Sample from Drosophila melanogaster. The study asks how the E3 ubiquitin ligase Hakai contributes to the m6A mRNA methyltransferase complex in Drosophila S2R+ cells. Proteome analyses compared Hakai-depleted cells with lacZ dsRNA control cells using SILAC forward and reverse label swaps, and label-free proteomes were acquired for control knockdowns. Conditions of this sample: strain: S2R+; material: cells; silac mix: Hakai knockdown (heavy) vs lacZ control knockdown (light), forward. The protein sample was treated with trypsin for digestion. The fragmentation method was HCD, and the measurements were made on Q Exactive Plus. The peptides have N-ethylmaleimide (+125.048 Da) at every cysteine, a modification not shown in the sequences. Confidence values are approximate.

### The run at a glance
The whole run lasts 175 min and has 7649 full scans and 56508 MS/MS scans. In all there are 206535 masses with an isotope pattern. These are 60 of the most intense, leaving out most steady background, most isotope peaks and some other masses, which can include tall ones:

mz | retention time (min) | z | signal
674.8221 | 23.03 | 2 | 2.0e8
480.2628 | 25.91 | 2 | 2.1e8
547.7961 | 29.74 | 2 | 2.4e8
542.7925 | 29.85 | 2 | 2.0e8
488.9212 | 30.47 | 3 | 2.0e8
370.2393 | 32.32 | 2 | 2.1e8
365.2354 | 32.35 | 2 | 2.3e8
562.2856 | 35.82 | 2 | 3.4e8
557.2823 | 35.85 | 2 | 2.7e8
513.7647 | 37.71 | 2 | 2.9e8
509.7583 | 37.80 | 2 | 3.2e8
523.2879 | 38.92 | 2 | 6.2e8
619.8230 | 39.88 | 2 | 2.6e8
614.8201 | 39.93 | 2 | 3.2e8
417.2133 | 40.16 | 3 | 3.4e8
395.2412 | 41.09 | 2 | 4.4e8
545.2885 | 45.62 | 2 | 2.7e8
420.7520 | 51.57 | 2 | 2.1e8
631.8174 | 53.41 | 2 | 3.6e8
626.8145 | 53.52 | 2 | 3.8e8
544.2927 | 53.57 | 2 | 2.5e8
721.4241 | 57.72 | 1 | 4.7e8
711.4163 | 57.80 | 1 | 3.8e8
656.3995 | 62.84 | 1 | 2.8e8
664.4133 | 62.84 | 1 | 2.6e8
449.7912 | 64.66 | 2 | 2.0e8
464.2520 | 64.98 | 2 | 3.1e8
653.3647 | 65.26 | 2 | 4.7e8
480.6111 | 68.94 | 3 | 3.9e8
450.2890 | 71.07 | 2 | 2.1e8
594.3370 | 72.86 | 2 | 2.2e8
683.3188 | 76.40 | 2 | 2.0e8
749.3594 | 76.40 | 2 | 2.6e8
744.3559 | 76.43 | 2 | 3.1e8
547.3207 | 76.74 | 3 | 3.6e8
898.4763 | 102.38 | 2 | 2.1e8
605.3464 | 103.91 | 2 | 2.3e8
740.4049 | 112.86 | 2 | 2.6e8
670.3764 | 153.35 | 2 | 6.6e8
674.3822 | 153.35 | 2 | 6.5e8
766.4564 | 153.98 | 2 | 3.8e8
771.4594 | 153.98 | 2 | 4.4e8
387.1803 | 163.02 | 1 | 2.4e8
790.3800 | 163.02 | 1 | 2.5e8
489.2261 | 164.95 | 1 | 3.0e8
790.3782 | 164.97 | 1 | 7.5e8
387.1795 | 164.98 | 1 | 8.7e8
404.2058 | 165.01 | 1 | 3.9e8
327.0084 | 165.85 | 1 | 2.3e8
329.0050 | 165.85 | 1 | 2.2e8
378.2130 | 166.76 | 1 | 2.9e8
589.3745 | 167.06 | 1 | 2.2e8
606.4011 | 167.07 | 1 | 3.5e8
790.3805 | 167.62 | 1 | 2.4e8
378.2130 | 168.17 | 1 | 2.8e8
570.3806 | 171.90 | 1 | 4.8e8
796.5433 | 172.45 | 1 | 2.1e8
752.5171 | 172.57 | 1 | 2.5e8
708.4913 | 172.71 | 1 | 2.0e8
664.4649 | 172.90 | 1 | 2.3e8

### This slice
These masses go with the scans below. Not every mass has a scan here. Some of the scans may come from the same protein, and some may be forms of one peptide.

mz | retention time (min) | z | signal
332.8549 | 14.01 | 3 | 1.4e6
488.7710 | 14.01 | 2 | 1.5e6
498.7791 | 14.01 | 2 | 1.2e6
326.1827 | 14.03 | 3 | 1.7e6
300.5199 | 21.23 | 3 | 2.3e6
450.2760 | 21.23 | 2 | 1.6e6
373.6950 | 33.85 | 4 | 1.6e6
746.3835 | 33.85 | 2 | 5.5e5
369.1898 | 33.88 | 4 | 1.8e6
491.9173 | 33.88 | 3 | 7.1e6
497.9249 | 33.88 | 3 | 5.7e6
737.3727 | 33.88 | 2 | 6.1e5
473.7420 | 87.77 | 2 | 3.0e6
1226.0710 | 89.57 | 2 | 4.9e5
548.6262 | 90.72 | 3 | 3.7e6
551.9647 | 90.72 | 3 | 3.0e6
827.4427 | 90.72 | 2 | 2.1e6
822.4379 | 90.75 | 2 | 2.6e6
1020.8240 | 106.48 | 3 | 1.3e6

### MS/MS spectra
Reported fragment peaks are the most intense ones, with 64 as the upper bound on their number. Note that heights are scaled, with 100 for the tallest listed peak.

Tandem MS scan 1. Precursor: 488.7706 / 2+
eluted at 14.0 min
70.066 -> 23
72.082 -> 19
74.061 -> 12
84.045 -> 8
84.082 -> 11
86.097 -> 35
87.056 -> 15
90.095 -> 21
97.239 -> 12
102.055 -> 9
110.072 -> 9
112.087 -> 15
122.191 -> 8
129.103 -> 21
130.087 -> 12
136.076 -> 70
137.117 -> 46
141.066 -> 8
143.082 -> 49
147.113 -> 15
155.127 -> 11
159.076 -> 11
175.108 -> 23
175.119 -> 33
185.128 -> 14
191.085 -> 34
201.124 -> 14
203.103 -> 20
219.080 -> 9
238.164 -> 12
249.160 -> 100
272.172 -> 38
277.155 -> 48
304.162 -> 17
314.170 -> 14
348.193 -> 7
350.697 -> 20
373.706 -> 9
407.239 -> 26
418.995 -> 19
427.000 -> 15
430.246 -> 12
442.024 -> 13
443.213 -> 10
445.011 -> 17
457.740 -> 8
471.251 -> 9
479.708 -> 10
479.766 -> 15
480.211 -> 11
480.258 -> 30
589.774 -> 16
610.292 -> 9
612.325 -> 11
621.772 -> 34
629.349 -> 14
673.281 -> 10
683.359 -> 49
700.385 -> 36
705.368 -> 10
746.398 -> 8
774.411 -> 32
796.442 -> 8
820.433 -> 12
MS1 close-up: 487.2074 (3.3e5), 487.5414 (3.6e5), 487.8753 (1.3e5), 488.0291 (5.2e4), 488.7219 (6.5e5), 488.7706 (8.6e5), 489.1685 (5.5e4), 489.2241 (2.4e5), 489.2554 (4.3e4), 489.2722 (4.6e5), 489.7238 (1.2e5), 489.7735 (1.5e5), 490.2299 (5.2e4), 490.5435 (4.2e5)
Peak labels: immonium P (70.066); immonium L/I (86.097); immonium N (87.056); immonium R-NH3 (112.087); immonium Y (136.076); internal AS-H2O (141.066); internal AS (159.076); y1 (175.119); internal LA (185.128); a2 (249.160); y2 (272.172); b2 (277.155); b3 (348.193); y6++ (350.697); y7++ (407.239); precursor-H2O++ (479.766); precursor-NH3++ (480.258); y5-NH3 (612.325); y5 (629.349); y6-NH3 (683.359); y6 (700.385); b6 (705.368); y7-NH3 (796.442)
Candidate sequences:
1. YLASNRPR (prob. 0.99)
Protein: GH05406p (mRpS30, Q9VXP3)

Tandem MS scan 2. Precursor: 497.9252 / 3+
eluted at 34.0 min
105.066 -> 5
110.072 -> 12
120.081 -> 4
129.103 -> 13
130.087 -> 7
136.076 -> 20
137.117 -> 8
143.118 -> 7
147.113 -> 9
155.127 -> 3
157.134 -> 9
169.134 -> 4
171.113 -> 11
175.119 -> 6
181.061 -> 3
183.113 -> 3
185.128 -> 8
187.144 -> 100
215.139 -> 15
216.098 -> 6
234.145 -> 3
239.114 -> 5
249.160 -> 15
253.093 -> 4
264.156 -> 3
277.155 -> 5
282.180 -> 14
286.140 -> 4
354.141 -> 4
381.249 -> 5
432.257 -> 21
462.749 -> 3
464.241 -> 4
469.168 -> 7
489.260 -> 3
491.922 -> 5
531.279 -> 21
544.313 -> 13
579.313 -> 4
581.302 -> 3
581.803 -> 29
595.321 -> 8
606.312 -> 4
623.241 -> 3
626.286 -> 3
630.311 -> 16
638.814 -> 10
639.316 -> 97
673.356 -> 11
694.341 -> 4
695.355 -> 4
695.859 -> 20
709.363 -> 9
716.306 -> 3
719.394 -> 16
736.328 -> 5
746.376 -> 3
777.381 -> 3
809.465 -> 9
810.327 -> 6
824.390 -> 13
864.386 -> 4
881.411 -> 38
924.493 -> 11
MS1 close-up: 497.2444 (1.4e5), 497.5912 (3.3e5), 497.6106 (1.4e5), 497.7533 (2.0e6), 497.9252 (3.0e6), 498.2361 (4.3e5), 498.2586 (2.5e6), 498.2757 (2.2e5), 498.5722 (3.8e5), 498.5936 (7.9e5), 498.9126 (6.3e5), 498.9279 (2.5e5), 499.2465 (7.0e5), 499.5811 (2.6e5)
Peak labels: immonium H (110.072); immonium Y (136.076); y1 (185.128); a2 (187.144); b2 (215.139); internal TH (239.114); internal HD (253.093); y2 (282.180); internal DTH (354.141); y3 (381.249); y7++ (462.749); y11+++ (464.241); internal DTHD (469.168); precursor-H2O+++ (491.922); y8++ (531.279); y4 (544.313); y9++ (581.803); y10-H2O++ (630.311); y10++ (639.316); y5 (673.356); y11++ (695.859); y6 (809.465); y7 (924.493)
Candidate sequences:
1. TLDTHDK[Label:13C(6)15N(2)]EYVPR[Label:13C(6)15N(4)] (prob. 0.99)
Protein: GH05406p (mRpS30, Q9VXP3)

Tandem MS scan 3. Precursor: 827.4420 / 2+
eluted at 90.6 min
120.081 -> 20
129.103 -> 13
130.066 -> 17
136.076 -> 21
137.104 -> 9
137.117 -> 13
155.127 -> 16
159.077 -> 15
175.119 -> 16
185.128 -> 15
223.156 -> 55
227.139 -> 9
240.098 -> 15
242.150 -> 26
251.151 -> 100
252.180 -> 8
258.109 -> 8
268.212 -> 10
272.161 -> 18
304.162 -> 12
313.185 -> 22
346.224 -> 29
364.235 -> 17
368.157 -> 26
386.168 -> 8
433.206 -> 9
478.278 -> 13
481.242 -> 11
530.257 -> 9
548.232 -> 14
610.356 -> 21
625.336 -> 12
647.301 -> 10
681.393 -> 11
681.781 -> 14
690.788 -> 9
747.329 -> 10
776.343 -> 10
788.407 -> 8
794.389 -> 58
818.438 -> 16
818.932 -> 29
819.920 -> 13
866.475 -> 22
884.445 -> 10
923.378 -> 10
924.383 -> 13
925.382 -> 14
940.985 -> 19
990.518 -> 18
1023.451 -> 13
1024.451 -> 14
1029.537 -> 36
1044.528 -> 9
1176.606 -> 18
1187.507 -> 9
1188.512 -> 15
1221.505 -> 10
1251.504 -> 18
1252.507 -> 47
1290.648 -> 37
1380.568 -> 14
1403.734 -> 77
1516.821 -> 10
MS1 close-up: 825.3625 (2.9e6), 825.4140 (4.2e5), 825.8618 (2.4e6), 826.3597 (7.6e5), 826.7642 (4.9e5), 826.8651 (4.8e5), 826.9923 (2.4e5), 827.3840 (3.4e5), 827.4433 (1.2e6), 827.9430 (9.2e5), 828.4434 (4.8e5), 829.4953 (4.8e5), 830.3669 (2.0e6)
Peak labels: immonium F (120.081); immonium Y (136.076); y1 (185.128); a2 (223.156); internal IQ (242.150); b2 (251.151); y2 (313.185); b3-H2O (346.224); b3 (364.235); b4 (478.278); y5 (610.356); y6 (681.393); b6 (788.407); precursor-H2O++ (818.438); precursor-NH3++ (818.932); y8 (866.475); y9 (1029.537); b9 (1044.528); y10 (1176.606); y11 (1290.648); y12 (1403.734); y13 (1516.821)
Candidate sequences:
1. HLLNFYANAPSIQR[Label:13C(6)15N(4)] (prob. 0.99)
Protein: GH05406p (mRpS30, Q9VXP3)

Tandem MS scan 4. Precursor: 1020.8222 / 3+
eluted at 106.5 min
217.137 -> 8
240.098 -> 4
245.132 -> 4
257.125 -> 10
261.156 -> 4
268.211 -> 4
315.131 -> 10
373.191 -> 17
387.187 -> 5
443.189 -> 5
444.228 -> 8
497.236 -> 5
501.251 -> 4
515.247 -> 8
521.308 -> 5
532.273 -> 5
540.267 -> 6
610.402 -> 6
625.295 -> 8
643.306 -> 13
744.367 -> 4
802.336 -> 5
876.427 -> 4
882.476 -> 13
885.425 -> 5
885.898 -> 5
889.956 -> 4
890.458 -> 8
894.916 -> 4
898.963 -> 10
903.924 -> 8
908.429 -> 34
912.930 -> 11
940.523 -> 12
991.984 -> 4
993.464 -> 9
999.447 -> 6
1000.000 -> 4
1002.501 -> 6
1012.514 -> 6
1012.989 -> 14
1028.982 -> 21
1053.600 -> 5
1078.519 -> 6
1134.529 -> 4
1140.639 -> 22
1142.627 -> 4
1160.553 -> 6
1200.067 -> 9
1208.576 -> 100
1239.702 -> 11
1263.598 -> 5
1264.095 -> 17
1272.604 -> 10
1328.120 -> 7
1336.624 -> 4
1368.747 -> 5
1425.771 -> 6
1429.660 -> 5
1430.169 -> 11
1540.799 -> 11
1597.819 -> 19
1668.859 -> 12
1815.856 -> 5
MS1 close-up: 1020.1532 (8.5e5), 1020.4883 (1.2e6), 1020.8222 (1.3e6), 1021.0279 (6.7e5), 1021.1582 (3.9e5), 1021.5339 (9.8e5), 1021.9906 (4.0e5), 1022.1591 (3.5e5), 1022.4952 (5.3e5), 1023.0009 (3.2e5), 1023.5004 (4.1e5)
Peak labels: internal QQ (257.125); y2 (261.156); internal GEQ (315.131); b4 (387.187); internal GEQQ (443.189); b5-H2O (497.236); b5 (515.247); y4 (521.308); b6-H2O (625.295); b6 (643.306); y17++ (993.464); y18++ (1028.982); y19++ (1078.519); b11 (1160.553); y21-NH3++ (1200.067); y21++ (1208.576); y22-H2O++ (1263.598); y22-NH3++ (1264.095); y22++ (1272.604); y23-NH3++ (1328.120); y23++ (1336.624); y25++ (1429.660); y25++ 13C (1430.169)
Candidate sequences:
1. SIGEQQPYVASDVSAYENAEQRDFINK as its M+2 isotope (prob. 0.90)
Protein: GH05406p (mRpS30, Q9VXP3)

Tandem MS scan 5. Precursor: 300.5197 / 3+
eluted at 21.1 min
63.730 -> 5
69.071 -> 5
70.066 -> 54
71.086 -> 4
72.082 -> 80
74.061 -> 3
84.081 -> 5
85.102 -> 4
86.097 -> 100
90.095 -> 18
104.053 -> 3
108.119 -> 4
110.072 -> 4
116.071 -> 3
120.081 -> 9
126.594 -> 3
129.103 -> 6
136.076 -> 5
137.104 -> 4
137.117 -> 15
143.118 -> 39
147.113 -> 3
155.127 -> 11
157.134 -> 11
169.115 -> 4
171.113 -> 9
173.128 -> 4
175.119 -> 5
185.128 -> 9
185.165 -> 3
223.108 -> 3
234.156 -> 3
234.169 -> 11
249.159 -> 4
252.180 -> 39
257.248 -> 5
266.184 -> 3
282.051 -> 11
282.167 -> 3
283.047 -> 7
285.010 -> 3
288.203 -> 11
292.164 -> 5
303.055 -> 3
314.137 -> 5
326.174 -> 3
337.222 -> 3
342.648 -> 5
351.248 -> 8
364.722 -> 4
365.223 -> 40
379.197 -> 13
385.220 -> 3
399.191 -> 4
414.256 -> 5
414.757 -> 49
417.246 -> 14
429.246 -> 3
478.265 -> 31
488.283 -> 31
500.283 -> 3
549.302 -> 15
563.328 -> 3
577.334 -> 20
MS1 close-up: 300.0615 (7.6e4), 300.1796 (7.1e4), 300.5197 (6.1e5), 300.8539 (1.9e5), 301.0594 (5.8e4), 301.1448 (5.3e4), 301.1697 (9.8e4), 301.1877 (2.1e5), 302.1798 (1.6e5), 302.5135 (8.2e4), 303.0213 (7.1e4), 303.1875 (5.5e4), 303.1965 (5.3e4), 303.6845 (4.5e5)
Peak labels: immonium P (70.066); immonium V (72.082); y2++ (126.594); y1-H2O (137.117); a2 (143.118); y1 (155.127); b3++ (169.115); b2 (171.113); y2-H2O (234.169); y2 (252.180); internal VR[Label:13C(6)15N(4)] (266.184); y5++ (282.167); b3 (337.222); y3 (351.248); y6++ (365.223); internal R[Label:13C(6)15N(4)]PD (379.197); y7++ (414.757); b4-NH3 (417.246); internal VR[Label:13C(6)15N(4)]PD (478.265); b5 (549.302); y5 (563.328)
Candidate sequences:
1. AVR[Label:13C(6)15N(4)]PDVPK[Label:13C(6)15N(2)] (prob. 0.98)
Protein: GH05406p (mRpS30, Q9VXP3)

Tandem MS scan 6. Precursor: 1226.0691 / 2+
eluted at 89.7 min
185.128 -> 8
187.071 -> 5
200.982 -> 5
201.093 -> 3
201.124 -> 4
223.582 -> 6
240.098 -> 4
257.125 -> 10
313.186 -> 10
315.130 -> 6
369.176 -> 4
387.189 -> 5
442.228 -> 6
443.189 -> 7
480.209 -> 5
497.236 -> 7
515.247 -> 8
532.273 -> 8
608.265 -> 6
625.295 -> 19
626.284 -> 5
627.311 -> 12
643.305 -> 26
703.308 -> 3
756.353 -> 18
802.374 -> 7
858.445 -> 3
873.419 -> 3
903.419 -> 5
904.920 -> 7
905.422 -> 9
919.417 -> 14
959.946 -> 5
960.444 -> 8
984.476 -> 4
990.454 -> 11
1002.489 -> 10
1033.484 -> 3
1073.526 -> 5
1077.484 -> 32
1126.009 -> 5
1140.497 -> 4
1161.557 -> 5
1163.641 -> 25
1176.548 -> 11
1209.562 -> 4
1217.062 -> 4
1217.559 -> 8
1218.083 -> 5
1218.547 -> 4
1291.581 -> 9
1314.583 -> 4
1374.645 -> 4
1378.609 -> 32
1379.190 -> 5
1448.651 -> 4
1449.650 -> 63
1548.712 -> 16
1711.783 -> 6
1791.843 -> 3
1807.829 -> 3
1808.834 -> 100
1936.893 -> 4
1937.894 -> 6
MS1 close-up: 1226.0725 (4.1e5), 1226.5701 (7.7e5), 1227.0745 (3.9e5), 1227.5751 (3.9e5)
Peak labels: y1 (185.128); internal GE (187.071); b2 (201.124); internal QQ (257.125); y2 (313.186); internal GEQ (315.130); b4-H2O (369.176); b4 (387.189); y3 (442.228); internal GEQQ (443.189); b5-H2O (497.236); b5 (515.247); b6-H2O (625.295); b6-NH3 (626.284); y5 (627.311); b6 (643.305); y6 (756.353); b8 (903.419); y16++ (904.920); y16++ 13C (905.422); y7 (919.417); y17-H2O++ (959.946); y17-NH3++ (960.444); b9-H2O (984.476); y8 (990.454); b9 (1002.489); b10 (1073.526); y9 (1077.484); y20++ (1126.009); y10 (1176.548); precursor-H2O++ (1217.062); precursor-NH3++ (1217.559); y11 (1291.581); b13 (1374.645); y12 (1378.609); y13 (1449.650); y14 (1548.712); y15 (1711.783); y16 (1808.834); y17 (1936.893); y17 13C (1937.894)
Candidate sequences:
1. SIGEQQPYVASDVSAYENAEQR[Label:13C(6)15N(4)] (prob. 0.99)
Protein: GH05406p (mRpS30, Q9VXP3)

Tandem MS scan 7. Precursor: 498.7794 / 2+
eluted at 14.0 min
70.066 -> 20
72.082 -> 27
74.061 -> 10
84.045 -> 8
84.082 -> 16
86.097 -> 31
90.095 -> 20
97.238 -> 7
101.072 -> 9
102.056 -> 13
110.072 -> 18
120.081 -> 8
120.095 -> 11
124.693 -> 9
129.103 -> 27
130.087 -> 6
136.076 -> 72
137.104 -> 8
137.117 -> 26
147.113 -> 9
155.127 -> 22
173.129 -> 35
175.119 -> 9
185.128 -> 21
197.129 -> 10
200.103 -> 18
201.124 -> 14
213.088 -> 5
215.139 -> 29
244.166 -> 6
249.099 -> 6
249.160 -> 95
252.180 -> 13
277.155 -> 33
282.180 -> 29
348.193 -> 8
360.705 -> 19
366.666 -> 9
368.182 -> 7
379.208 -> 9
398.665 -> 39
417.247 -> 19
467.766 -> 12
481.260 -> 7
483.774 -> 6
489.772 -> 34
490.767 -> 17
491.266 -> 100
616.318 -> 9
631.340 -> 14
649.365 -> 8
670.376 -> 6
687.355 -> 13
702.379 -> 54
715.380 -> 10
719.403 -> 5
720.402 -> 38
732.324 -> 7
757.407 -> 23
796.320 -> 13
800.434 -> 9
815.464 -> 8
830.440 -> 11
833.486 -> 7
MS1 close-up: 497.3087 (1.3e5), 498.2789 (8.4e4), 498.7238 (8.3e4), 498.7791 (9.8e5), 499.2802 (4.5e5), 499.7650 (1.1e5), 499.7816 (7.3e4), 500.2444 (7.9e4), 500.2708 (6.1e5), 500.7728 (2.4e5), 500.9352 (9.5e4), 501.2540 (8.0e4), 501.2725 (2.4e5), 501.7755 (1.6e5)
Against scan 1, this peptide measures about 20.02 Da heavier. Recurring here: that scan's b2 and b3. Moved by the same mass, divided by the ion's charge: that scan's y5 to 649.365, y6 to 720.402, y6++ to 360.705, y7++ to 417.247.
Peak labels: immonium P (70.066); immonium L/I (86.097); immonium Y (136.076); y1 (185.128); a2 (249.160); b2 (277.155); y2 (282.180); b3 (348.193); y6++ (360.705); y7++ (417.247); precursor-H2O++ (489.772); y5 (649.365); b6 (715.380); y6 (720.402); y7 (833.486)
Candidate sequences:
1. YLASNR[Label:13C(6)15N(4)]PR[Label:13C(6)15N(4)] (prob. 0.98)
Protein: GH05406p (mRpS30, Q9VXP3)

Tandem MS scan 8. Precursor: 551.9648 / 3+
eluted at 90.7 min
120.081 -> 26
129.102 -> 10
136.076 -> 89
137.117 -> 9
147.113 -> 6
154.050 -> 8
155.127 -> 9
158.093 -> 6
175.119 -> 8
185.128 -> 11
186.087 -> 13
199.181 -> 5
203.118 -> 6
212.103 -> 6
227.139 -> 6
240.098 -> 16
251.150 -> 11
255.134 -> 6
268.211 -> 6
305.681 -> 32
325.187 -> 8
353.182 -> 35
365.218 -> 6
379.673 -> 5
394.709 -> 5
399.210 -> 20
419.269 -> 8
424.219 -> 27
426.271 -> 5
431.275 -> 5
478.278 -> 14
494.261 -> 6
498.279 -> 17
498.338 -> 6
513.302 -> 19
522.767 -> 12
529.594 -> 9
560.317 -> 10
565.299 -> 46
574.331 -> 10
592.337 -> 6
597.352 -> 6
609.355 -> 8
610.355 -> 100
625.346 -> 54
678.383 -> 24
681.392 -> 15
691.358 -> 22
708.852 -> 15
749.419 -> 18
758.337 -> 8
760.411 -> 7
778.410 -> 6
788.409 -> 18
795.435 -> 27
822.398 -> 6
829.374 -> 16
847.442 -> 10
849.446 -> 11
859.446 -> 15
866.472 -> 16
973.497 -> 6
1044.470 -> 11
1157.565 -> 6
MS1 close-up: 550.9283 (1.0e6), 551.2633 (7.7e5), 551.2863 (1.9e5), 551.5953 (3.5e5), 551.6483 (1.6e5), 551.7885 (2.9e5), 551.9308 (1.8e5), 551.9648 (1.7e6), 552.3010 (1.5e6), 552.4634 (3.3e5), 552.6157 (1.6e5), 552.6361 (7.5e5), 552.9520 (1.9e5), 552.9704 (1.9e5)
The same neutral mass as scan 3, at another charge and at about the same time. Shared peaks include scan 3's b2, b4, b6, y1, y5, y6 and y8.
Peak labels: immonium F (120.081); immonium Y (136.076); internal AN-CO (158.093); y1 (185.128); internal AN (186.087); b2 (251.150); y5++ (305.681); b6++ (394.709); y3 (426.271); b4 (478.278); y4 (513.302); b9++ (522.767); a5 (597.352); y5 (610.355); b5 (625.346); y6 (681.392); a6 (760.411); y7-NH3 (778.410); b6 (788.409); y7 (795.435); y8-NH3 (849.446); b7 (859.446); y8 (866.472); b8 (973.497)
Candidate sequences:
1. HLLNFYANAPSIQR[Label:13C(6)15N(4)] (prob. 0.99)
Protein: GH05406p (mRpS30, Q9VXP3)

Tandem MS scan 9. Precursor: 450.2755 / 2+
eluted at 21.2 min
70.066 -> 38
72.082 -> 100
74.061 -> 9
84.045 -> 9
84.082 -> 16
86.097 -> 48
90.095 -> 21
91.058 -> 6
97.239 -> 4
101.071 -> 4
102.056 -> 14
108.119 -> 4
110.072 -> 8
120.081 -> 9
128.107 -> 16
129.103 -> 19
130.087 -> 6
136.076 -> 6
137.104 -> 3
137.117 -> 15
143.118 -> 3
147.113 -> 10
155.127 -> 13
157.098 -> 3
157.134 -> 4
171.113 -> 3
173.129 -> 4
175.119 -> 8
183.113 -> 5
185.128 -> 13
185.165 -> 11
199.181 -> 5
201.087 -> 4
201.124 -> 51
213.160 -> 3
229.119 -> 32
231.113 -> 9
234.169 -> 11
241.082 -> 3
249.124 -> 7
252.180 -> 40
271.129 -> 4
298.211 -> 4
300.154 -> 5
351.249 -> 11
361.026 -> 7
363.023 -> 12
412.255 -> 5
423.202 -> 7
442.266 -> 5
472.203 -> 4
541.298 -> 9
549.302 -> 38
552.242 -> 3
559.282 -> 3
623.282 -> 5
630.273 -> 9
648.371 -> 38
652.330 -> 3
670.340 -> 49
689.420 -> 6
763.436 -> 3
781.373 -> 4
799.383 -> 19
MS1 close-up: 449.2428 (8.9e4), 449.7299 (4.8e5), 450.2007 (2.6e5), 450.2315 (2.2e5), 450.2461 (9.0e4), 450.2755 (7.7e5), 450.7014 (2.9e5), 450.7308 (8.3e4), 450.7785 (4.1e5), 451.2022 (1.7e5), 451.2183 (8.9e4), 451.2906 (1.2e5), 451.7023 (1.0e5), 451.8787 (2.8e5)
The same neutral mass as scan 5, at another charge and at about the same time. The peaks in common include scan 5's b2, b5, y1, y2 and y3.
Peak labels: immonium P (70.066); immonium V (72.082); y1-H2O (137.117); a2 (143.118); y1 (155.127); b2 (171.113); y2-H2O (234.169); y2 (252.180); y3 (351.249); b5 (549.302); b6 (648.371)
Candidate sequences:
1. AVR[Label:13C(6)15N(4)]PDVPK[Label:13C(6)15N(2)] (prob. 0.95)
Protein: GH05406p (mRpS30, Q9VXP3)

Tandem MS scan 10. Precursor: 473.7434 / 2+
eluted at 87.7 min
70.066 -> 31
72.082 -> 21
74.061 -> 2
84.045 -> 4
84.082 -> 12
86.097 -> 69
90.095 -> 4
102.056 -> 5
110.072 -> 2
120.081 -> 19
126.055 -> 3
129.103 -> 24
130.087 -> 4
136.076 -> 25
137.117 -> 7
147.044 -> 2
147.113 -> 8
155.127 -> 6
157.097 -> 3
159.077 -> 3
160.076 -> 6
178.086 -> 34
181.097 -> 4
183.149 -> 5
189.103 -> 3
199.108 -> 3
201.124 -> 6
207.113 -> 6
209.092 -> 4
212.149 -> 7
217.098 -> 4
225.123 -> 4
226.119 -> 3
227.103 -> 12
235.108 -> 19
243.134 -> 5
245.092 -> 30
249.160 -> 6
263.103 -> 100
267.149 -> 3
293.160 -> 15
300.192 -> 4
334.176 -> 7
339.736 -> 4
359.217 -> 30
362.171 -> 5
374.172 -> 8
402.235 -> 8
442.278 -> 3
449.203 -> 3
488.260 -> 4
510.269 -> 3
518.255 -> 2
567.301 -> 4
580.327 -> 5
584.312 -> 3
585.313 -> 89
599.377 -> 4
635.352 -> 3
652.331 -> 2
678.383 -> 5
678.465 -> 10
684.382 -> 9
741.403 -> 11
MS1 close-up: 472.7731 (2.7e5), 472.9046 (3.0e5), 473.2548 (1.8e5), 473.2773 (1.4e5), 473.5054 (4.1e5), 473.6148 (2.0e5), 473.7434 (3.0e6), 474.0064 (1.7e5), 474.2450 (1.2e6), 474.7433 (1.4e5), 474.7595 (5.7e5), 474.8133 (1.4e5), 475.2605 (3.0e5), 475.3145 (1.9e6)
Peak labels: nothing assigned
Candidate sequences: none found

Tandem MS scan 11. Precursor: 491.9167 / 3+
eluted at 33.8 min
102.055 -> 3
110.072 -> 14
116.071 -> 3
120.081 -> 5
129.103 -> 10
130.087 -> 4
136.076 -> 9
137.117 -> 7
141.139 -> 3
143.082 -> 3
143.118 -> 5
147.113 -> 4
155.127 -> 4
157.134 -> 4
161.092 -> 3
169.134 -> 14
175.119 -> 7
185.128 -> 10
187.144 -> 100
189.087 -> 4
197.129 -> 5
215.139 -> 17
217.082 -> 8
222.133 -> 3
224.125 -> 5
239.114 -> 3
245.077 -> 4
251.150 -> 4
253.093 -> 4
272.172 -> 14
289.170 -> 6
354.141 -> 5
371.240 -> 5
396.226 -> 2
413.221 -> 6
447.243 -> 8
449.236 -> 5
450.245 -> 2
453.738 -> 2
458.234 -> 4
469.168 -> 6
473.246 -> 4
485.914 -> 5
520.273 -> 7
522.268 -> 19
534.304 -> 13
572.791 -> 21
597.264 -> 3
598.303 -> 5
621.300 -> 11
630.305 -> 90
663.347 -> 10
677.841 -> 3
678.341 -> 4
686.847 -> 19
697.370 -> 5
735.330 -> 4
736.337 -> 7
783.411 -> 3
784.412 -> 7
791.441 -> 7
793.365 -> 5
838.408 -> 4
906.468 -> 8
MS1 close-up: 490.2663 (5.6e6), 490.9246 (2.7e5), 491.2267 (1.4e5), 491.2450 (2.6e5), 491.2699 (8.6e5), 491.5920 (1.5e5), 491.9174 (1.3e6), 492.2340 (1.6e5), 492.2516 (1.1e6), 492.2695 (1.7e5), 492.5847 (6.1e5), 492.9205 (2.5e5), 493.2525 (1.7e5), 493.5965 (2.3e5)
Against scan 2, the neutral mass is about 18.03 Da lighter. Recurring here: that scan's b2. Shifted by that mass, divided by the ion's charge: that scan's y6 to 791.441, y7 to 906.468, y7++ to 453.738, y8++ to 522.268, y9++ to 572.791.
Peak labels: immonium E (102.055); immonium H (110.072); immonium Y (136.076); y1 (175.119); a2 (187.144); internal DT-CO (189.087); b2-H2O (197.129); b2 (215.139); internal DT (217.082); internal TH (239.114); internal HD (253.093); y2 (272.172); internal DTH (354.141); y3 (371.240); y6++ (396.226); y7++ (453.738); y11+++ (458.234); internal DTHD (469.168); precursor-H2O+++ (485.914); internal KEYV (520.273); y8++ (522.268); y4 (534.304); y9++ (572.791); y10-H2O++ (621.300); y10++ (630.305); y5 (663.347); y11-H2O++ (677.841); y11-NH3++ (678.341); y11++ (686.847); y6 (791.441); y7 (906.468)
Candidate sequences:
1. TLDTHDKEYVPR (prob. 0.99)
Protein: GH05406p (mRpS30, Q9VXP3)

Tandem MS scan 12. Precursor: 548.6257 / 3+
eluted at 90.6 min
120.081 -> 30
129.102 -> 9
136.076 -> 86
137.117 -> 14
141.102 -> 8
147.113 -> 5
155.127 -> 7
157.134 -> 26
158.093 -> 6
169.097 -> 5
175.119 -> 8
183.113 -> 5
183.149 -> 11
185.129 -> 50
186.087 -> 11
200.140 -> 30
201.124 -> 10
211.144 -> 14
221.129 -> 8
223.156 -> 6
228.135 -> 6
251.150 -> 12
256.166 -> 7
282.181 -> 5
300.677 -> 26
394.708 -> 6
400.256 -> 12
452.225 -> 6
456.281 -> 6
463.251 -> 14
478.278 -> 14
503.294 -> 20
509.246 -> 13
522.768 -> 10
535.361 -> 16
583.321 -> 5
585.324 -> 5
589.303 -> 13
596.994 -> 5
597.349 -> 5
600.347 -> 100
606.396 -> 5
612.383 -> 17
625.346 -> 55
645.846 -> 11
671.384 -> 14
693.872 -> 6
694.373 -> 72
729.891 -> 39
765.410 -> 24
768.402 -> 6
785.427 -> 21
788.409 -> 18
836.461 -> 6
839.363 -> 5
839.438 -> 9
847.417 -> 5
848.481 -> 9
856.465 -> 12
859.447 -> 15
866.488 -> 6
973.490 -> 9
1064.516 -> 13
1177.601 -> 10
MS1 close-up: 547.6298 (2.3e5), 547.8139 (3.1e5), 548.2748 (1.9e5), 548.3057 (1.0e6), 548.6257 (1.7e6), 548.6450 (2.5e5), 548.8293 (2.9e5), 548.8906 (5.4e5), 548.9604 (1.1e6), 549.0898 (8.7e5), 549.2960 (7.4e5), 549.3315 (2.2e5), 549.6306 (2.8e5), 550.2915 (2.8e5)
Compared with scan 3, the neutral mass is about 10.01 Da lighter. Recurring here: scan 3's b2, b4 and b6. Moved by the same mass: scan 3's y1 to 175.119, y5 to 600.347, y6 to 671.384, y8 to 856.465.
Peak labels: immonium F (120.081); immonium Y (136.076); internal AP-CO (141.102); y1-NH3 (158.093); internal AP (169.097); y1 (175.119); internal SI-H2O (183.113); internal AN (186.087); internal LN-CO (200.140); internal SI (201.124); a2 (223.156); internal LN (228.135); b2 (251.150); y5++ (300.677); b6++ (394.708); b4 (478.278); y4 (503.294); b9++ (522.768); y5-NH3 (583.321); a5 (597.349); y5 (600.347); b5 (625.346); y6 (671.384); y7-NH3 (768.402); y7 (785.427); b6 (788.409); y8-NH3 (839.438); y8 (856.465); b7 (859.447); b8 (973.490)
Candidate sequences:
1. HLLNFYANAPSIQR (prob. 0.99)
Protein: GH05406p (mRpS30, Q9VXP3)

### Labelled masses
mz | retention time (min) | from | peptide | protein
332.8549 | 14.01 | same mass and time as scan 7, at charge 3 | YLASNR[Label:13C(6)15N(4)]PR[Label:13C(6)15N(4)] | mRpS30
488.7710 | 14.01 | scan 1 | YLASNRPR | mRpS30
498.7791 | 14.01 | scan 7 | YLASNR[Label:13C(6)15N(4)]PR[Label:13C(6)15N(4)] | mRpS30
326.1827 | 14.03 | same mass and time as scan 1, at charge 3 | YLASNRPR | mRpS30
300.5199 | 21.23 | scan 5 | AVR[Label:13C(6)15N(4)]PDVPK[Label:13C(6)15N(2)] | mRpS30
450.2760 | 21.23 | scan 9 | AVR[Label:13C(6)15N(4)]PDVPK[Label:13C(6)15N(2)] | mRpS30
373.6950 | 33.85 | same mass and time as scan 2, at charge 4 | TLDTHDK[Label:13C(6)15N(2)]EYVPR[Label:13C(6)15N(4)] | mRpS30
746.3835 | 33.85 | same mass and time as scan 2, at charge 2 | TLDTHDK[Label:13C(6)15N(2)]EYVPR[Label:13C(6)15N(4)] | mRpS30
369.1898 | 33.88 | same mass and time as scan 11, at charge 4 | TLDTHDKEYVPR | mRpS30
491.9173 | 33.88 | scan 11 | TLDTHDKEYVPR | mRpS30
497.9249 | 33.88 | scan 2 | TLDTHDK[Label:13C(6)15N(2)]EYVPR[Label:13C(6)15N(4)] | mRpS30
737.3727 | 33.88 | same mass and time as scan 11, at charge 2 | TLDTHDKEYVPR | mRpS30
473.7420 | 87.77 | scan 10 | unassigned | -
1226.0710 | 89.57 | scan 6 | SIGEQQPYVASDVSAYENAEQR[Label:13C(6)15N(4)] | mRpS30
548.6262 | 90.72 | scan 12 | HLLNFYANAPSIQR | mRpS30
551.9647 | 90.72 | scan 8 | HLLNFYANAPSIQR[Label:13C(6)15N(4)] | mRpS30
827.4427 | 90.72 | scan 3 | HLLNFYANAPSIQR[Label:13C(6)15N(4)] | mRpS30
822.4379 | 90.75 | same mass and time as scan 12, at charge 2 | HLLNFYANAPSIQR | mRpS30
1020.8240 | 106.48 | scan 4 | SIGEQQPYVASDVSAYENAEQRDFINK as its M+2 isotope | mRpS30

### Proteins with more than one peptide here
- Scans 1, 2, 3, 4, 5, 6, 7, 8, 9, 11 and 12: 6 peptides of GH05406p (mRpS30, Q9VXP3). These scans cover residues 436-476, 480-487 and 527-546 of its 557 residues.